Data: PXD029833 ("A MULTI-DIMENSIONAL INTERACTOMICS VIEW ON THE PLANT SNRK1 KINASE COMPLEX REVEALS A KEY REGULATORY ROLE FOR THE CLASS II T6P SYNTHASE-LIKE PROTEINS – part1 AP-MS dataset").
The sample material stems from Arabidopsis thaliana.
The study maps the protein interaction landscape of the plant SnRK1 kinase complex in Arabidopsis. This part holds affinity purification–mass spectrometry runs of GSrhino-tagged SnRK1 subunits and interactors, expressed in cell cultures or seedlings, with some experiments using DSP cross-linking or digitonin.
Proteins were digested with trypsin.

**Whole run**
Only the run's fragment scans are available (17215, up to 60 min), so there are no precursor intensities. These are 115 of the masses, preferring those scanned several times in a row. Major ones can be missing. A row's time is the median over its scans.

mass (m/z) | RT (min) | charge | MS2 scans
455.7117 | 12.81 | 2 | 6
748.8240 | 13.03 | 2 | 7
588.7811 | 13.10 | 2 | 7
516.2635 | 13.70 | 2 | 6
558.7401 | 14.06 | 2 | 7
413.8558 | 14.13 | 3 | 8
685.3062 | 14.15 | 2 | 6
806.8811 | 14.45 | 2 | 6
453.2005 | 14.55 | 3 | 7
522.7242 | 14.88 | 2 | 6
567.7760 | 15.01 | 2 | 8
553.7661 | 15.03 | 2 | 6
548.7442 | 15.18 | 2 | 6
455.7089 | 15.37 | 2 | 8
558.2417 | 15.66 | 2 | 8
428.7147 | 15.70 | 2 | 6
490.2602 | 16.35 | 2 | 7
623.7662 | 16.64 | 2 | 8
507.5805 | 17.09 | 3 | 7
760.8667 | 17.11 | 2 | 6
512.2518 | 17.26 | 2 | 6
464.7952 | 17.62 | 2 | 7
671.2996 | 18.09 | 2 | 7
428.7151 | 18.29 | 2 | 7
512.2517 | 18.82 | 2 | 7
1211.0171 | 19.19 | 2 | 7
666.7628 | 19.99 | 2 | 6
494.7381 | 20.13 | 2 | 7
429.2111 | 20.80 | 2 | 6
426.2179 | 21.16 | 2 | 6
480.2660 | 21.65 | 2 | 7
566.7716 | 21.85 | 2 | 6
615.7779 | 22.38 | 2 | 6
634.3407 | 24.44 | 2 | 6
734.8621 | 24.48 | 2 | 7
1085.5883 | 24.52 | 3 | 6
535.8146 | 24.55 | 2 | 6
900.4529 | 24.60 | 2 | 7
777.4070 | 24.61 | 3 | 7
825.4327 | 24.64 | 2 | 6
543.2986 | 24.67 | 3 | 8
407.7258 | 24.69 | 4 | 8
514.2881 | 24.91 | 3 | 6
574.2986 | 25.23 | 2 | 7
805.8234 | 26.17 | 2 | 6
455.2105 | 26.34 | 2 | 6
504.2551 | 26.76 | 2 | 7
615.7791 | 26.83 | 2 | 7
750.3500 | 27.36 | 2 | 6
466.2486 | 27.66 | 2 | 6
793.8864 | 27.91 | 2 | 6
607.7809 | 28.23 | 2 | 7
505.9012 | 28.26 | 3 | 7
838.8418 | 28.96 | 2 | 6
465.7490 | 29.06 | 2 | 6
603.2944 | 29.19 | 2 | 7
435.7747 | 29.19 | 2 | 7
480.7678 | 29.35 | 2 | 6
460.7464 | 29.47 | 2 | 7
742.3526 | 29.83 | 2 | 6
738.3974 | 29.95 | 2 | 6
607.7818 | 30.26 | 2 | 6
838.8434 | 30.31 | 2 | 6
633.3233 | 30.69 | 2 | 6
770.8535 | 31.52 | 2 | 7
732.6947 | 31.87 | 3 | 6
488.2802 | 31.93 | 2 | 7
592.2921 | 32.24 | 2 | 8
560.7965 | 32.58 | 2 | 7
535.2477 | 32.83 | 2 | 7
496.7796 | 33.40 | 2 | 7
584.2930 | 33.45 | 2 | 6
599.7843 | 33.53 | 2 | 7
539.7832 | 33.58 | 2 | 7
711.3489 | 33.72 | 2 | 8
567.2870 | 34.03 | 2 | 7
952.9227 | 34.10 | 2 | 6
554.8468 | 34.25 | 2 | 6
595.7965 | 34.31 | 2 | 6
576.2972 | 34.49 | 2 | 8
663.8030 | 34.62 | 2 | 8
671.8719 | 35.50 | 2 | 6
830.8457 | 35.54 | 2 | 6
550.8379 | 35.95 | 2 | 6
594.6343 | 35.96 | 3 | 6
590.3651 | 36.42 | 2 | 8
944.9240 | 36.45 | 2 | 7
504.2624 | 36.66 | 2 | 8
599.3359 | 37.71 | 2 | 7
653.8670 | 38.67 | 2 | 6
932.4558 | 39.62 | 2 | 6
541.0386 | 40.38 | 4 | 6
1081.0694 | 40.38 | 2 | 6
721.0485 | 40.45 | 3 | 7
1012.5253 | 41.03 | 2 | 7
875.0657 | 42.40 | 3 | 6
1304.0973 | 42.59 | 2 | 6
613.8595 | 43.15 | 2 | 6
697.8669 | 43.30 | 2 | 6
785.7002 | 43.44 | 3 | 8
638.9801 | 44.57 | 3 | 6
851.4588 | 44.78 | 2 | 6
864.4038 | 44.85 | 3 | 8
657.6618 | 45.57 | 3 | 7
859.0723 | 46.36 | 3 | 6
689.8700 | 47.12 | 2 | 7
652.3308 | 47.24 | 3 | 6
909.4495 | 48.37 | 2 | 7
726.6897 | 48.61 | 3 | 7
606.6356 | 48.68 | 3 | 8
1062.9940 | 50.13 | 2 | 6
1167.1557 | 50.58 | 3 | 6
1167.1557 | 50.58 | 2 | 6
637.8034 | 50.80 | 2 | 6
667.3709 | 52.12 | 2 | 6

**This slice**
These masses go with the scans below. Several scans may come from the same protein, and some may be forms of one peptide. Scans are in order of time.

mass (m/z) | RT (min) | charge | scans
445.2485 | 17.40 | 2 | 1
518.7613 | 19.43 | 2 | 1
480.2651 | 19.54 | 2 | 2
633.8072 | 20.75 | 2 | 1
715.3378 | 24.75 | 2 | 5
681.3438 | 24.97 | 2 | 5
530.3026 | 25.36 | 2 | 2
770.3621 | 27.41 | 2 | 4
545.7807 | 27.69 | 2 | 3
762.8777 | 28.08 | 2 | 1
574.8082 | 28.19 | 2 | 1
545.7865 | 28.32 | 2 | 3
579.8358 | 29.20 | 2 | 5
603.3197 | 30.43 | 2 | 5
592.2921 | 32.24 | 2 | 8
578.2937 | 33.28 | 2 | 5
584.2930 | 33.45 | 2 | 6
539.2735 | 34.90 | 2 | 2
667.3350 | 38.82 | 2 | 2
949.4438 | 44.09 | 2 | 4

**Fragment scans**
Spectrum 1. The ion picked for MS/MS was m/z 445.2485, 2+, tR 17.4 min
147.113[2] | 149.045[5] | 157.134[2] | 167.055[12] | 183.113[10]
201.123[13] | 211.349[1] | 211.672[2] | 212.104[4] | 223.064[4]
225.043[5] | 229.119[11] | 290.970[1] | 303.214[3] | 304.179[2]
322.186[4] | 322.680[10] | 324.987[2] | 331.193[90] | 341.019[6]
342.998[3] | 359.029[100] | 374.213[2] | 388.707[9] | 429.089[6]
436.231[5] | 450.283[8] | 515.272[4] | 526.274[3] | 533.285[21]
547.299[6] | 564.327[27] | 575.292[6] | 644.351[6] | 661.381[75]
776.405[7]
Peptide matches:
- LDPNFRK | 99%
From: Probable alpha,alpha-trehalose-phosphate synthase [UDP-forming] 7 (TPS7, Q9LMI0)
Explained peaks:
y1 147.113
a2 201.123
PN internal 212.104
b2 229.119
y2 303.214
FR internal 304.179
y5-NH3++ 322.680
y5++ 331.193
y6++ 388.707
y3 450.283
PNFR internal 515.272
y4-NH3 547.299
y4 564.327
y5-NH3 644.351
y5 661.381
y6 776.405

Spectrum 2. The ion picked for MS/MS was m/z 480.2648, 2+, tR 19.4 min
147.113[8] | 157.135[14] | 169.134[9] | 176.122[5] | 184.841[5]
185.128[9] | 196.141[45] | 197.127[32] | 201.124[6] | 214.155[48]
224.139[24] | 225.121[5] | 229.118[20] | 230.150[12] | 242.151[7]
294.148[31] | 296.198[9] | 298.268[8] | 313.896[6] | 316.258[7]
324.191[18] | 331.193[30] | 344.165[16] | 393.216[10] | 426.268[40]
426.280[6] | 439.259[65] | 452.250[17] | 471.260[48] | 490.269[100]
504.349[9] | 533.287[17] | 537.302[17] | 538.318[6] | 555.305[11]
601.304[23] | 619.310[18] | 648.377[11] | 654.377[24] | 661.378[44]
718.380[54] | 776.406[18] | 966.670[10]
Peptide matches:
- QIVEPVM(ox)K | 99%
From: Probable alpha,alpha-trehalose-phosphate synthase [UDP-forming] 7 (TPS7, Q9LMI0)
Explained peaks:
y1 147.113
PV-CO internal 169.134
PV internal 197.127
VE-CO internal 201.124
a2 214.155
b2-H2O 224.139
b2-NH3 225.121
VE internal 229.118
y2-CH4SO 230.150
b2 242.151
y2 294.148
b3-NH3 324.191
PVM(ox) internal 344.165
y3 393.216
y4-CH4SO 426.268
b4-H2O 452.250
prec-H2O++ 471.260
y4 490.269
y5-H2O 601.304
y5 619.310
b6-H2O 648.377
y6-CH4SO 654.377
y6 718.380

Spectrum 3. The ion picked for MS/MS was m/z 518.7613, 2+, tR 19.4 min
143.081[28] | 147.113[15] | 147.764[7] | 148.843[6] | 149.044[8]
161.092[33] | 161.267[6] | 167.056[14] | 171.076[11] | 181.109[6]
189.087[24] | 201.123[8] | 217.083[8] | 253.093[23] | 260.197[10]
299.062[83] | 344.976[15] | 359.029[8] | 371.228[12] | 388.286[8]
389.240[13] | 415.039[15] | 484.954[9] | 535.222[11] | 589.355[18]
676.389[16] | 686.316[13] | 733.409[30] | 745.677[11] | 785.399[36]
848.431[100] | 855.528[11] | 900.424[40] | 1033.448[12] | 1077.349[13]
Peptide matches:
- STDGSSIEIK | 99%
From: Probable alpha,alpha-trehalose-phosphate synthase [UDP-forming] 7 (TPS7, Q9LMI0)
Explained peaks:
y1 147.113
a2 161.092
b2-H2O 171.076
b2 189.087
SI internal 201.123
TD internal 217.083
y2 260.197
y3-H2O 371.228
y3 389.240
y5 589.355
y6 676.389
y7 733.409
y8 848.431

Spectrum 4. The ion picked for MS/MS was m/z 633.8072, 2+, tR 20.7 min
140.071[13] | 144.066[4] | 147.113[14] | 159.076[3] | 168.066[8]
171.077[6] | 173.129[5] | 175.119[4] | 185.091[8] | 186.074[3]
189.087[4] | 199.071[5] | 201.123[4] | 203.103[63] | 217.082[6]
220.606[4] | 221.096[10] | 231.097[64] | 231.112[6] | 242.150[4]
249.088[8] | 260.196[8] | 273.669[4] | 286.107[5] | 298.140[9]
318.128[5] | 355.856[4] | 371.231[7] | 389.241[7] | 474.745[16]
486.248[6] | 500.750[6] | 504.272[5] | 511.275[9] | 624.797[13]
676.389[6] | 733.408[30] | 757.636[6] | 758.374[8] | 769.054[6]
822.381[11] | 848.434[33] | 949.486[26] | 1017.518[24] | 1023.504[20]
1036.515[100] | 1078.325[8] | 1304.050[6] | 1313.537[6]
Relative to scan 3, this peptide measures about 230.09 Da heavier. The peaks in common include that scan's y1, y2, y3, y6, y7 and y8.
Peptide matches:
- TESTDGSSIEIK | 99%
From: Probable alpha,alpha-trehalose-phosphate synthase [UDP-forming] 7 (TPS7, Q9LMI0)
Explained peaks:
y1 147.113
ST-H2O internal 171.077
SI-CO internal 173.129
ST internal 189.087
ES-H2O internal 199.071
SI internal 201.123
a2 203.103
ES internal 217.082
b2 231.097
y2 260.196
b3 318.128
y3-H2O 371.231
y3 389.241
prec-H2O++ 624.797
y6 676.389
y7 733.408
y8 848.434
y9 949.486
y10 1036.515

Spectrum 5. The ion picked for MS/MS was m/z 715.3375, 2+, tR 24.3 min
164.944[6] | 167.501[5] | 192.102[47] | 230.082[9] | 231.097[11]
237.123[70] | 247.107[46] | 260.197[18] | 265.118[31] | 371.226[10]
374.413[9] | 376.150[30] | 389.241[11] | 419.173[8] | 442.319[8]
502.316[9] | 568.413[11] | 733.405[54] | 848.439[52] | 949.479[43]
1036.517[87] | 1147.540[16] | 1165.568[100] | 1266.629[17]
Compared with scan 4, the neutral mass is about 163.06 Da heavier. Shared peaks include scan 4's y2, y3, y7, y8, y9 and y10.
Peptide matches:
- YTESTDGSSIEIK | 99%
From: Probable alpha,alpha-trehalose-phosphate synthase [UDP-forming] 7 (TPS7, Q9LMI0)
Explained peaks:
TE internal 231.097
a2 237.123
b2-H2O 247.107
y2 260.197
b2 265.118
y3-H2O 371.226
b3-H2O 376.150
y3 389.241
y4 502.316
y7 733.405
y8 848.439
y9 949.479
y10 1036.517
y11-H2O 1147.540
y11 1165.568
y12 1266.629

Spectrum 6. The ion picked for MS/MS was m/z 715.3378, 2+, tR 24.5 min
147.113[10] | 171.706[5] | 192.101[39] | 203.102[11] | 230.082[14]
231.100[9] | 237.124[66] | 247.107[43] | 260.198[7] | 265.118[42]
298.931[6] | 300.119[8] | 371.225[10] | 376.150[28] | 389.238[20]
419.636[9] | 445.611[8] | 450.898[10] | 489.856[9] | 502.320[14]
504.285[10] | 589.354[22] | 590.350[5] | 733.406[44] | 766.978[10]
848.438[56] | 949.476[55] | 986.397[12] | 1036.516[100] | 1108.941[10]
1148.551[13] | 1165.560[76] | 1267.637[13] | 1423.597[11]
Same precursor as scan 5 and at about the same time. The peaks in common include scan 5's y2, y3, y4, y7, y8, y9, y10 and y11.
Peptide matches:
- YTESTDGSSIEIK | 99%
From: Probable alpha,alpha-trehalose-phosphate synthase [UDP-forming] 7 (TPS7, Q9LMI0)
Explained peaks:
y1 147.113
a2 237.124
b2-H2O 247.107
y2 260.198
b2 265.118
y3-H2O 371.225
b3-H2O 376.150
y3 389.238
y4 502.320
y5 589.354
y7 733.406
y8 848.438
y9 949.476
y10 1036.516
y11-NH3 1148.551
y11 1165.560

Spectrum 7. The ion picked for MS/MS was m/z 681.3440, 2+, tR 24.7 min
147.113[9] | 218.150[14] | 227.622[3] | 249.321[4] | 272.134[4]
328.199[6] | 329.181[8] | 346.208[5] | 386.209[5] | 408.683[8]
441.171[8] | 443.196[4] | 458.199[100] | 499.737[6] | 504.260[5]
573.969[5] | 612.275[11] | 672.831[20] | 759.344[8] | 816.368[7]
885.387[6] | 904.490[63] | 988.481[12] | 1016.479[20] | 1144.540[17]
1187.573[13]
Peptide matches:
- RDADPGFGSLQAK | 99%
From: Probable alpha,alpha-trehalose-phosphate synthase [UDP-forming] 7 (TPS7, Q9LMI0)
Explained peaks:
y1 147.113
y2 218.150
b2 272.134
y3-H2O 328.199
y3-NH3 329.181
y3 346.208
b8++ 408.683
b4-NH3 441.171
b9-H2O++ 443.196
b4 458.199
b10-H2O++ 499.737
b6 612.275
prec-NH3++ 672.831
b7 759.344
b8 816.368
b9-H2O 885.387
y9 904.490
a10 988.481
b10 1016.479
b11 1144.540
y12-H2O 1187.573

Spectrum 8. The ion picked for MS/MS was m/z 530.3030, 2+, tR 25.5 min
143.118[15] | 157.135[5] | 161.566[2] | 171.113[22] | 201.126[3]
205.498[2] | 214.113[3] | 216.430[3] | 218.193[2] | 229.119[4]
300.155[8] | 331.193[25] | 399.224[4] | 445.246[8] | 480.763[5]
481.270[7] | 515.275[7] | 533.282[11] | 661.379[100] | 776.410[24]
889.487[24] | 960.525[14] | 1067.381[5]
Against scan 1, this peptide measures about 170.11 Da heavier. The peaks in common include that scan's y5, y5++ and y6. Shifted by that mass: scan 1's b2 to 399.224 (b4 here).
Peptide matches:
- VALDPNFRK | 99%
From: Probable alpha,alpha-trehalose-phosphate synthase [UDP-forming] 7 (TPS7, Q9LMI0)
Explained peaks:
a2 143.118
b2 171.113
LD-CO internal 201.126
LD internal 229.119
ALD internal 300.155
y5++ 331.193
b4 399.224
y7++ 445.246
y8++ 480.763
PNFR internal 515.275
y5 661.379
y6 776.410
y7 889.487
y8 960.525

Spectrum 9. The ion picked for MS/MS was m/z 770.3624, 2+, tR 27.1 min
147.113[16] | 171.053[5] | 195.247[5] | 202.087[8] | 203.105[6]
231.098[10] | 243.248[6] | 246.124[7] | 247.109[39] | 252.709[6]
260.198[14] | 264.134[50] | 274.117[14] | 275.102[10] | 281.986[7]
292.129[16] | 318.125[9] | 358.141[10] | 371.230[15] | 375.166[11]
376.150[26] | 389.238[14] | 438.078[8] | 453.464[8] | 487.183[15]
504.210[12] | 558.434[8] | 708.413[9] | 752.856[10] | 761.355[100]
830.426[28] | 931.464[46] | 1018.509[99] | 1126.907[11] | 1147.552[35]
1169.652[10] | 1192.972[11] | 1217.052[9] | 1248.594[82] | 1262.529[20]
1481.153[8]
Peptide matches:
- QYTESTD(-h2o)GSSIEIK | 45%
- QYTESTDGS(-h2o)SIEIK | 20%
- QYTESTDGSS(-h2o)IEIK | 20%
The doubt is over which residue is modified.
From: Probable alpha,alpha-trehalose-phosphate synthase [UDP-forming] 7 (TPS7, Q9LMI0)
Explained peaks (first sequence):
y1 147.113
TE-CO internal 203.105
TE internal 231.098
y2 260.198
a2 264.134
b2-H2O 274.117
b2-NH3 275.102
b2 292.129
y3-H2O 371.230
b3-H2O 375.166
b3-NH3 376.150
y3 389.238
b4-H2O 504.210
prec-H2O++ 761.355
y8 830.426
y9 931.464
y10 1018.509
y11 1147.552
y12 1248.594
b12-H2O 1262.529

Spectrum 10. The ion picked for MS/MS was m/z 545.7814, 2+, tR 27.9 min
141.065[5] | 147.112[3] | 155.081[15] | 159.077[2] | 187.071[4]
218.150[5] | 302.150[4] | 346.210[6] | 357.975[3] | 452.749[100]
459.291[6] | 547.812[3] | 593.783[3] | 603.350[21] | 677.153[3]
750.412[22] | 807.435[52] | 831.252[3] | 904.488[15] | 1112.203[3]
Relative to scan 7, this peptide measures about 271.13 Da lighter. Shared peaks include scan 7's y1, y2, y3 and y9. Moved by the same mass: scan 7's b4 to 187.071 (b2 here).
Peptide matches:
- ADPGFGSLQAK | 99%
From: Probable alpha,alpha-trehalose-phosphate synthase [UDP-forming] 7 (TPS7, Q9LMI0)
Explained peaks:
y1 147.112
PG internal 155.081
a2 159.077
b2 187.071
y2 218.150
PGF internal 302.150
y3 346.210
y9++ 452.749
y4 459.291
y6 603.350
y7 750.412
y8 807.435
y9 904.488

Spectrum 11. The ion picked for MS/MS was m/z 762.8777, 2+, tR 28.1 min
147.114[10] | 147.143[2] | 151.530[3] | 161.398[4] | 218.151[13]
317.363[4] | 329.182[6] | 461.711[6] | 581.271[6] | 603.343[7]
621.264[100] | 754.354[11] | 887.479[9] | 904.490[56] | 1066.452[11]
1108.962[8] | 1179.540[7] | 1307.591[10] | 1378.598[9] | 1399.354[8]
Against scan 7, the neutral mass is about 163.07 Da heavier. Recurring here: that scan's y1, y2 and y9. Shifted by that mass: that scan's b4 to 621.264 (b5 here), b10 to 1179.540 (b11 here), b11 to 1307.591 (b12 here).
Peptide matches:
- YRDADPGFGSLQAK | 90%
From: Probable alpha,alpha-trehalose-phosphate synthase [UDP-forming] 7 (TPS7, Q9LMI0)
Explained peaks:
y1 147.114
y2 218.151
y3-NH3 329.182
b8++ 461.711
b11-H2O++ 581.271
y6 603.343
b5 621.264
prec-NH3++ 754.354
y9-NH3 887.479
y9 904.490
b10 1066.452
b11 1179.540
b12 1307.591

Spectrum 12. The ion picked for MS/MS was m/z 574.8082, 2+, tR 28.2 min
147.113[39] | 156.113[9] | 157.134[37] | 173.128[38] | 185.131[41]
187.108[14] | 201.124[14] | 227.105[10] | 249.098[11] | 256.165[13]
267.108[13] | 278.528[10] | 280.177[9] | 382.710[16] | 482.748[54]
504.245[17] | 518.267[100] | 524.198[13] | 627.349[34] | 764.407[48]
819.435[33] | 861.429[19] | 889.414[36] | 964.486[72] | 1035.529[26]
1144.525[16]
Peptide matches:
- IAAEHGYFLK | 99%
From: Probable alpha,alpha-trehalose-phosphate synthase [UDP-forming] 7 (TPS7, Q9LMI0)
Explained peaks:
y1 147.113
a2 157.134
b2 185.131
EH-H2O internal 249.098
b3 256.165
EH internal 267.108
y6++ 382.710
y8++ 482.748
y9++ 518.267
y5 627.349
y6 764.407
a8 861.429
b8 889.414
y8 964.486
y9 1035.529

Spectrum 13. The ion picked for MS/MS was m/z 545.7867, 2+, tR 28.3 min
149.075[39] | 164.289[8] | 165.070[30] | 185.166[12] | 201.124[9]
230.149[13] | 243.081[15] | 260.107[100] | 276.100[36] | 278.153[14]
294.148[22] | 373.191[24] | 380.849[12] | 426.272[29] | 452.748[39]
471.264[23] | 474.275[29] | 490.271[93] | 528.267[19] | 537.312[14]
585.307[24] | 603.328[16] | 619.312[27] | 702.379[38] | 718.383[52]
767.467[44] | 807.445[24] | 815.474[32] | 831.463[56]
Against scan 2, the neutral mass is about 131.04 Da heavier. Recurring here: that scan's y2, y4, y5 and y6. Moved by the same mass: scan 2's b2 to 373.191 (b3 here).
Peptide matches:
- MQIVEPVM(ox)K | 95%
From: Probable alpha,alpha-trehalose-phosphate synthase [UDP-forming] 7 (TPS7, Q9LMI0)
Explained peaks:
y2-CH4SO 230.149
b2-NH3 243.081
b2 260.107
y2 294.148
b3 373.191
y4-CH4SO 426.272
y8-H2O++ 471.264
y4 490.271
y5 619.312
y6 718.383
y7-CH4SO 767.467
y7 831.463

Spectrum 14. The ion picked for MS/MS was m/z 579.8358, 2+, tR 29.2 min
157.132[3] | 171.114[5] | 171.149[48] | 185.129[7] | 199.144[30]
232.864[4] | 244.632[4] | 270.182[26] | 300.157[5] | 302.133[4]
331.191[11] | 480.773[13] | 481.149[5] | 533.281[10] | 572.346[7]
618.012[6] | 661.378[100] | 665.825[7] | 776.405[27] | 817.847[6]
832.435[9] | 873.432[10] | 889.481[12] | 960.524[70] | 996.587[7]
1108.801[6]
Relative to scan 8, the neutral mass is about 99.07 Da heavier. Shared peaks include that scan's y5, y5++, y6, y7, y8 and y8++. Shifted by that mass: that scan's b2 to 270.182 (b3 here).
Peptide matches:
- VVALDPNFRK | 90%
From: Probable alpha,alpha-trehalose-phosphate synthase [UDP-forming] 7 (TPS7, Q9LMI0)
Explained peaks:
AL-CO internal 157.132
VA internal 171.114
a2 171.149
AL internal 185.129
b2 199.144
b3 270.182
ALD internal 300.157
y5++ 331.191
y8++ 480.773
y5 661.378
y6 776.405
y7 889.481
y8 960.524

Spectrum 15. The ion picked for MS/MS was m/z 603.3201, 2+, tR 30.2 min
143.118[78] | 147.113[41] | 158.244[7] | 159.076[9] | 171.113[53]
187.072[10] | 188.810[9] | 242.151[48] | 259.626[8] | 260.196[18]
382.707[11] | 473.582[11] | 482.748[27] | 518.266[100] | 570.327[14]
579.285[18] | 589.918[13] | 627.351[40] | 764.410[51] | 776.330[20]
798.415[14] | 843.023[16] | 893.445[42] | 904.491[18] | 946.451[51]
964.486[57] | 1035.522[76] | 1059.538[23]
Compared with scan 12, the neutral mass is about 57.02 Da heavier. The peaks in common include that scan's y1, y5, y6, y6++, y8, y8++, y9 and y9++. Moved by the same mass: scan 12's b2 to 242.151 (b3 here), b8 to 946.451 (b9 here).
Peptide matches:
- GIAAEHGYFLK | 99%
From: Probable alpha,alpha-trehalose-phosphate synthase [UDP-forming] 7 (TPS7, Q9LMI0)
Explained peaks:
a2 143.118
y1 147.113
b2 171.113
b3 242.151
y2 260.196
y6++ 382.707
y8++ 482.748
y9++ 518.266
y4 570.327
b6 579.285
y5 627.351
y6 764.410
y7 893.445
b9 946.451
y8 964.486
y9 1035.522
b10 1059.538

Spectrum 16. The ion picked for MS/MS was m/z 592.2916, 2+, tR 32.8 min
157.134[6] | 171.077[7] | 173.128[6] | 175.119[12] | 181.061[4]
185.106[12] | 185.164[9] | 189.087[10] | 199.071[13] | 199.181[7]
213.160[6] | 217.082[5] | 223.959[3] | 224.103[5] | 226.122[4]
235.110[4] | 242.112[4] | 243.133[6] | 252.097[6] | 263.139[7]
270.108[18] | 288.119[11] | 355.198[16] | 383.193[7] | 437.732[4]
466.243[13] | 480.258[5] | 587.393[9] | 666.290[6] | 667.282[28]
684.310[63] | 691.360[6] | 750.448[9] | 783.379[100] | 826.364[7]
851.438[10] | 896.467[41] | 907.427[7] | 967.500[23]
Peptide matches:
- ESALVW(diox)QYR | 90%
From: Probable alpha,alpha-trehalose-phosphate synthase [UDP-forming] 7 (TPS7, Q9LMI0)
Explained peaks:
y1 175.119
LV-CO internal 185.164
a2 189.087
b2-H2O 199.071
LV internal 213.160
b2 217.082
b3-H2O 270.108
b3 288.119
b4-H2O 383.193
y3 466.243
y4-NH3 667.282
y4 684.310
y5 783.379
y6 896.467
y7 967.500

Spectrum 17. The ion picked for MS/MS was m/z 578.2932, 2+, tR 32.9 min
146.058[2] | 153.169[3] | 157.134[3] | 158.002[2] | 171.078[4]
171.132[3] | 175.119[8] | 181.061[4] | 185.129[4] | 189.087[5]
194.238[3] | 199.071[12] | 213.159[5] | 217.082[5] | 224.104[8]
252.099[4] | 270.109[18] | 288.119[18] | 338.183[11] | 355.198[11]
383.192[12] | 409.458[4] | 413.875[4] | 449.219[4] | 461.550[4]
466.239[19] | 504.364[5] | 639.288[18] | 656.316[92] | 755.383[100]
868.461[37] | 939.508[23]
Against scan 16, the neutral mass is about 28.00 Da lighter. The peaks in common include scan 16's b2, b3, y1 and y3. Shifted by that mass: that scan's y4 to 656.316, y5 to 755.383, y6 to 868.461, y7 to 939.508.
Peptide matches:
- ESALVW(kyn)QYR | 90%
From: Probable alpha,alpha-trehalose-phosphate synthase [UDP-forming] 7 (TPS7, Q9LMI0)
Explained peaks:
AL-CO internal 157.134
y1 175.119
AL internal 185.129
a2 189.087
b2-H2O 199.071
LV internal 213.159
b2 217.082
b3-H2O 270.109
b3 288.119
y2 338.183
b4-H2O 383.192
y3-NH3 449.219
y3 466.239
y4-NH3 639.288
y4 656.316
y5 755.383
y6 868.461
y7 939.508

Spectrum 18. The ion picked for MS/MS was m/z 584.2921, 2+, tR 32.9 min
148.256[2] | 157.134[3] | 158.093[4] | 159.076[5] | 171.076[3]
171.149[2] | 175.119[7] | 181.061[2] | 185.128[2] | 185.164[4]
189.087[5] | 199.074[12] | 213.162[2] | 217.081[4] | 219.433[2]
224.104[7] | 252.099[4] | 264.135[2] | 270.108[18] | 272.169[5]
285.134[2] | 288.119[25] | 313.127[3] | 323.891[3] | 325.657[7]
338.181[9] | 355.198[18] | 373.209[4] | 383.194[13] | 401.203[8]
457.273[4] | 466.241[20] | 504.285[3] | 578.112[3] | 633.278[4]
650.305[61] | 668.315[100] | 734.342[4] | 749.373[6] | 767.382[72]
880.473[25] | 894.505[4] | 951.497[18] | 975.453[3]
Relative to scan 17, this peptide measures about 12.00 Da heavier. Recurring here: scan 17's b2, b3, y1, y2 and y3. Shifted by that mass: scan 17's y4 to 668.315, y5 to 767.382, y6 to 880.473, y7 to 951.497.
Peptide matches:
- ESALVW(ox)QYR | 90%
From: Probable alpha,alpha-trehalose-phosphate synthase [UDP-forming] 7 (TPS7, Q9LMI0)
Explained peaks:
AL-CO internal 157.134
y1-NH3 158.093
SA internal 159.076
y1 175.119
AL internal 185.128
LV-CO internal 185.164
a2 189.087
b2-H2O 199.074
LV internal 213.162
b2 217.081
b3-H2O 270.108
b3 288.119
y2 338.181
a4 373.209
b4-H2O 383.194
b4 401.203
y3 466.241
y4-H2O 650.305
y4 668.315
y5 767.382
y6 880.473
y7 951.497
b8-H2O 975.453

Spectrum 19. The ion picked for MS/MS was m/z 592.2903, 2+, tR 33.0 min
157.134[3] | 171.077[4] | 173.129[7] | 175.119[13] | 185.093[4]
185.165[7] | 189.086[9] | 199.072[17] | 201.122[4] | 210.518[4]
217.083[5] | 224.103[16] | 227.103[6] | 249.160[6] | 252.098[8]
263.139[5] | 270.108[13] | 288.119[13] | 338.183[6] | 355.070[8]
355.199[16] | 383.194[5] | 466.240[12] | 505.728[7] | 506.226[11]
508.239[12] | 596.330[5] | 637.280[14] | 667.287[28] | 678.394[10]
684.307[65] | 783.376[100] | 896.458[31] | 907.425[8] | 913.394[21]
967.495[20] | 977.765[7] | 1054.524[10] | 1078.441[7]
The same precursor as scan 16 and at about the same time. The peaks in common include scan 16's b2, b3, y1, y3, y4, y5, y6 and y7.
Peptide matches:
- ESALVW(diox)QYR | 90%
From: Probable alpha,alpha-trehalose-phosphate synthase [UDP-forming] 7 (TPS7, Q9LMI0)
Explained peaks:
y1 175.119
a2 189.086
b2-H2O 199.072
b2 217.083
b3-H2O 270.108
b3 288.119
y2 338.183
b4-H2O 383.194
y3 466.240
y4-NH3 667.287
y4 684.307
y5 783.376
y6 896.458
y7 967.495
y8 1054.524

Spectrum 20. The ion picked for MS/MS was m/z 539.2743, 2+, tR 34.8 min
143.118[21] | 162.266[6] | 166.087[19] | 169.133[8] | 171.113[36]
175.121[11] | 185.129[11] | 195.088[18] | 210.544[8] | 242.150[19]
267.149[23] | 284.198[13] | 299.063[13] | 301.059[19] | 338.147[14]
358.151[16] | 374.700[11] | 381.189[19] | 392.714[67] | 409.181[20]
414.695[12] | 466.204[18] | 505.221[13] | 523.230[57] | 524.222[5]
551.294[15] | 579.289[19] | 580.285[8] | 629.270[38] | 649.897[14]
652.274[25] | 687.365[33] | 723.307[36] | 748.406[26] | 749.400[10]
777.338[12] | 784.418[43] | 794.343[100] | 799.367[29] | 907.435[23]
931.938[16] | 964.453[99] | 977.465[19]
Peptide matches:
- IGIAAEHGYF | 35%
- LGIAAEHGYF | 30%
- LGLAAEHGYF | 30%
The sequence fits with Ile and with Leu.
From: Probable alpha,alpha-trehalose-phosphate synthase [UDP-forming] 7 (TPS7, Q9LMI0) (or a close relative)
Explained peaks (first sequence):
a2 143.118
y1 166.087
b2 171.113
IA internal 185.129
HG internal 195.088
GIA internal 242.150
b3 284.198
AEH internal 338.147
HGY internal 358.151
AAEH internal 409.181
y4-H2O 505.221
y4 523.230
y5 652.274
y6 723.307
b8 749.400
y7 794.343
y8 907.435
y9 964.453

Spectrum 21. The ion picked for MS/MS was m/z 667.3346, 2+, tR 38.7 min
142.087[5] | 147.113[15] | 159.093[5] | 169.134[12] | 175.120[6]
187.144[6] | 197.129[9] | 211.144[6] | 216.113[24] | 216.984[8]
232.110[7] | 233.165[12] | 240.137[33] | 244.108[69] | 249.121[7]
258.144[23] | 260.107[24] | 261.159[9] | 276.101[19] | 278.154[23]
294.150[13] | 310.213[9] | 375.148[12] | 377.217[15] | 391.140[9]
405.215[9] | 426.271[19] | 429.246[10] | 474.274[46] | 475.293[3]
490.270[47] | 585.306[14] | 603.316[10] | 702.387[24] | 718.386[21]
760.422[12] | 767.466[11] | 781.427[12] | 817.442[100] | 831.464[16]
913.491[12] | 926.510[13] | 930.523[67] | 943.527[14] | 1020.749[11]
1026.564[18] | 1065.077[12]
Peptide matches:
- GWM(ox)QIVEPVMK | 95%
From: Probable alpha,alpha-trehalose-phosphate synthase [UDP-forming] 7 (TPS7, Q9LMI0)
Explained peaks:
y1 147.113
immonium W 159.093
a2 216.113
b2 244.108
y2 278.154
y3 377.217
b3 391.140
y4 474.274
y5-H2O 585.306
y5 603.316
y6 702.387
y8-NH3 926.510
y8 943.527
y9-CH4SO 1026.564

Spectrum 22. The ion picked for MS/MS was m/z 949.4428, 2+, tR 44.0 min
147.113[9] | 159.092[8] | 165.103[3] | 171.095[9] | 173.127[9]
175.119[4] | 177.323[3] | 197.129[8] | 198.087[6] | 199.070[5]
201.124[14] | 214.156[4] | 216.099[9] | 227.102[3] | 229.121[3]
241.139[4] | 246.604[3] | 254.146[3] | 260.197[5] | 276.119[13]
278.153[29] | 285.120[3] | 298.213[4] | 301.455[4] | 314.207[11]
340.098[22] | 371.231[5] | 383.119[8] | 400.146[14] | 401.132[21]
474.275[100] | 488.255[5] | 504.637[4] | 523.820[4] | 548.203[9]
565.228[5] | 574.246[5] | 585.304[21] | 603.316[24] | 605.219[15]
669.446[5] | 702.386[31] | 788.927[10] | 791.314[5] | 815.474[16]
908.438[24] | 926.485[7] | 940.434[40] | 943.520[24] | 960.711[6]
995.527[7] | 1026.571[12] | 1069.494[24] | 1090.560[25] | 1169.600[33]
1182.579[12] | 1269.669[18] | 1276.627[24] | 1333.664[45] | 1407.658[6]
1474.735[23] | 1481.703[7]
Compared with scan 21, the neutral mass is about 564.22 Da heavier. Shared peaks include scan 21's y1, y2, y4, y5, y6 and y8.
Peptide matches:
- QSSDFGWM(ox)QIVEPVMK | 98%
From: Probable alpha,alpha-trehalose-phosphate synthase [UDP-forming] 7 (TPS7, Q9LMI0)
Explained peaks:
y1 147.113
immonium W 159.092
PV internal 197.129
b2-H2O 198.087
b2-NH3 199.070
b2 216.099
EP internal 227.102
y2 278.153
b3-H2O 285.120
b4-H2O 400.146
b4-NH3 401.132
y4 474.275
M(ox)QIV internal 488.255
b5-NH3 548.203
b5 565.228
y5-H2O 585.304
y5 603.316
b6-NH3 605.219
y6 702.386
y7 815.474
prec-H2O++ 940.434
y8 943.520
y9-CH4SO 1026.571
y9 1090.560
y11-CH4SO 1269.669
y10 1276.627
y11 1333.664

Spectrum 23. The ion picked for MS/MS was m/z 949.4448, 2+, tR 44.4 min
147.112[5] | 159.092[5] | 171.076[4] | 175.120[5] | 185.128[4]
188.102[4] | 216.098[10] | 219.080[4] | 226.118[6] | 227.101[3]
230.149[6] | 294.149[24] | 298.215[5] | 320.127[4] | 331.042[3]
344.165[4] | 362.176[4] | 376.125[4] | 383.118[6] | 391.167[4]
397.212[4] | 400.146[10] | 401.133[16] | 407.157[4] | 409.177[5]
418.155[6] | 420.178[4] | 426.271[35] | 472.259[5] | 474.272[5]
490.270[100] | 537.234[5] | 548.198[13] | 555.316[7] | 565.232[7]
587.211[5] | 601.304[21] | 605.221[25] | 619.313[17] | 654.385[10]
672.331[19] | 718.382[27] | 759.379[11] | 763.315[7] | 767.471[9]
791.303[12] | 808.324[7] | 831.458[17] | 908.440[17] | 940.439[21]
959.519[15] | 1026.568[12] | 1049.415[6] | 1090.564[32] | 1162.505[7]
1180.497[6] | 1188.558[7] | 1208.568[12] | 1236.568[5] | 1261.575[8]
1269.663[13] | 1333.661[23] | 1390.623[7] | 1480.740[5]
The same precursor as scan 22 and at about the same time. A modification may sit on another residue here, which would move the fragments between the two sites. Shared peaks include that scan's b2, b5, y1, y9 and y11.
Peptide matches:
- QSSDFGWMQIVEPVM(ox)K | 99%
From: Probable alpha,alpha-trehalose-phosphate synthase [UDP-forming] 7 (TPS7, Q9LMI0)
Explained peaks:
y1 147.112
immonium W 159.092
a2 188.102
b2 216.098
EP internal 227.101
y2-CH4SO 230.149
y2 294.149
PVM(ox) internal 344.165
b4-H2O 400.146
b4-NH3 401.133
SDFG internal 407.157
b4 418.155
y4-CH4SO 426.271
y4-H2O 472.259
y4 490.270
a5 537.234
b5-NH3 548.198
y5-CH4SO 555.316
b5 565.232
y5-H2O 601.304
b6-NH3 605.221
y5 619.313
y6-CH4SO 654.385
y6 718.382
y7-CH4SO 767.471
b7-NH3 791.303
b7 808.324
y7 831.458
prec-H2O++ 940.439
y8 959.519
y9-CH4SO 1026.568
b9-H2O 1049.415
y9 1090.564
b10-H2O 1162.505
b10 1180.497
b11-H2O 1261.575
y11-CH4SO 1269.663
y11 1333.661
b12-H2O 1390.623
y12 1480.740

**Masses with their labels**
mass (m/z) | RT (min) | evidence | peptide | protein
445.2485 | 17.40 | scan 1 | LDPNFRK | TPS7
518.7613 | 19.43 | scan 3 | STDGSSIEIK | TPS7
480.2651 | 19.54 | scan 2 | QIVEPVM(ox)K | TPS7
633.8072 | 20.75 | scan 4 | TESTDGSSIEIK | TPS7
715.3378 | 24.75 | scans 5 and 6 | YTESTDGSSIEIK | TPS7
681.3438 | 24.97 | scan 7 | RDADPGFGSLQAK | TPS7
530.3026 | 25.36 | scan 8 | VALDPNFRK | TPS7
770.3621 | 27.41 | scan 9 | QYTESTD(-h2o)GSSIEIK (site uncertain) | TPS7
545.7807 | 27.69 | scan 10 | ADPGFGSLQAK | TPS7
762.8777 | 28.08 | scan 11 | YRDADPGFGSLQAK | TPS7
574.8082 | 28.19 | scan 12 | IAAEHGYFLK | TPS7
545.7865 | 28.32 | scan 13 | MQIVEPVM(ox)K | TPS7
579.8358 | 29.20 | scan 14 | VVALDPNFRK | TPS7
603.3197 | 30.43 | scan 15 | GIAAEHGYFLK | TPS7
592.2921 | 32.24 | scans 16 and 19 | ESALVW(diox)QYR | TPS7
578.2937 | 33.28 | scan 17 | ESALVW(kyn)QYR | TPS7
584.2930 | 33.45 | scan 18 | ESALVW(ox)QYR | TPS7
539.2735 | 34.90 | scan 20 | IGIAAEHGYF (I or L uncertain) | TPS7 (or a close relative)
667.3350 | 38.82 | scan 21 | GWM(ox)QIVEPVMK | TPS7
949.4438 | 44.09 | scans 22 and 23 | QSSDFGWMQIVEPVM(ox)K | TPS7

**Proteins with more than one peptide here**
- Scans 1, 2, 3, 4, 5, 6, 7, 8, 9, 10, 11, 12, 13, 14, 15, 16, 17, 18, 19, 20, 21, 22 and 23: 18 peptides of Probable alpha,alpha-trehalose-phosphate synthase [UDP-forming] 7 (TPS7, Q9LMI0). These scans cover residues 561-570, 646-657 and 669-719 of its 851 residues. 1 of the peptides could also come from a close relative.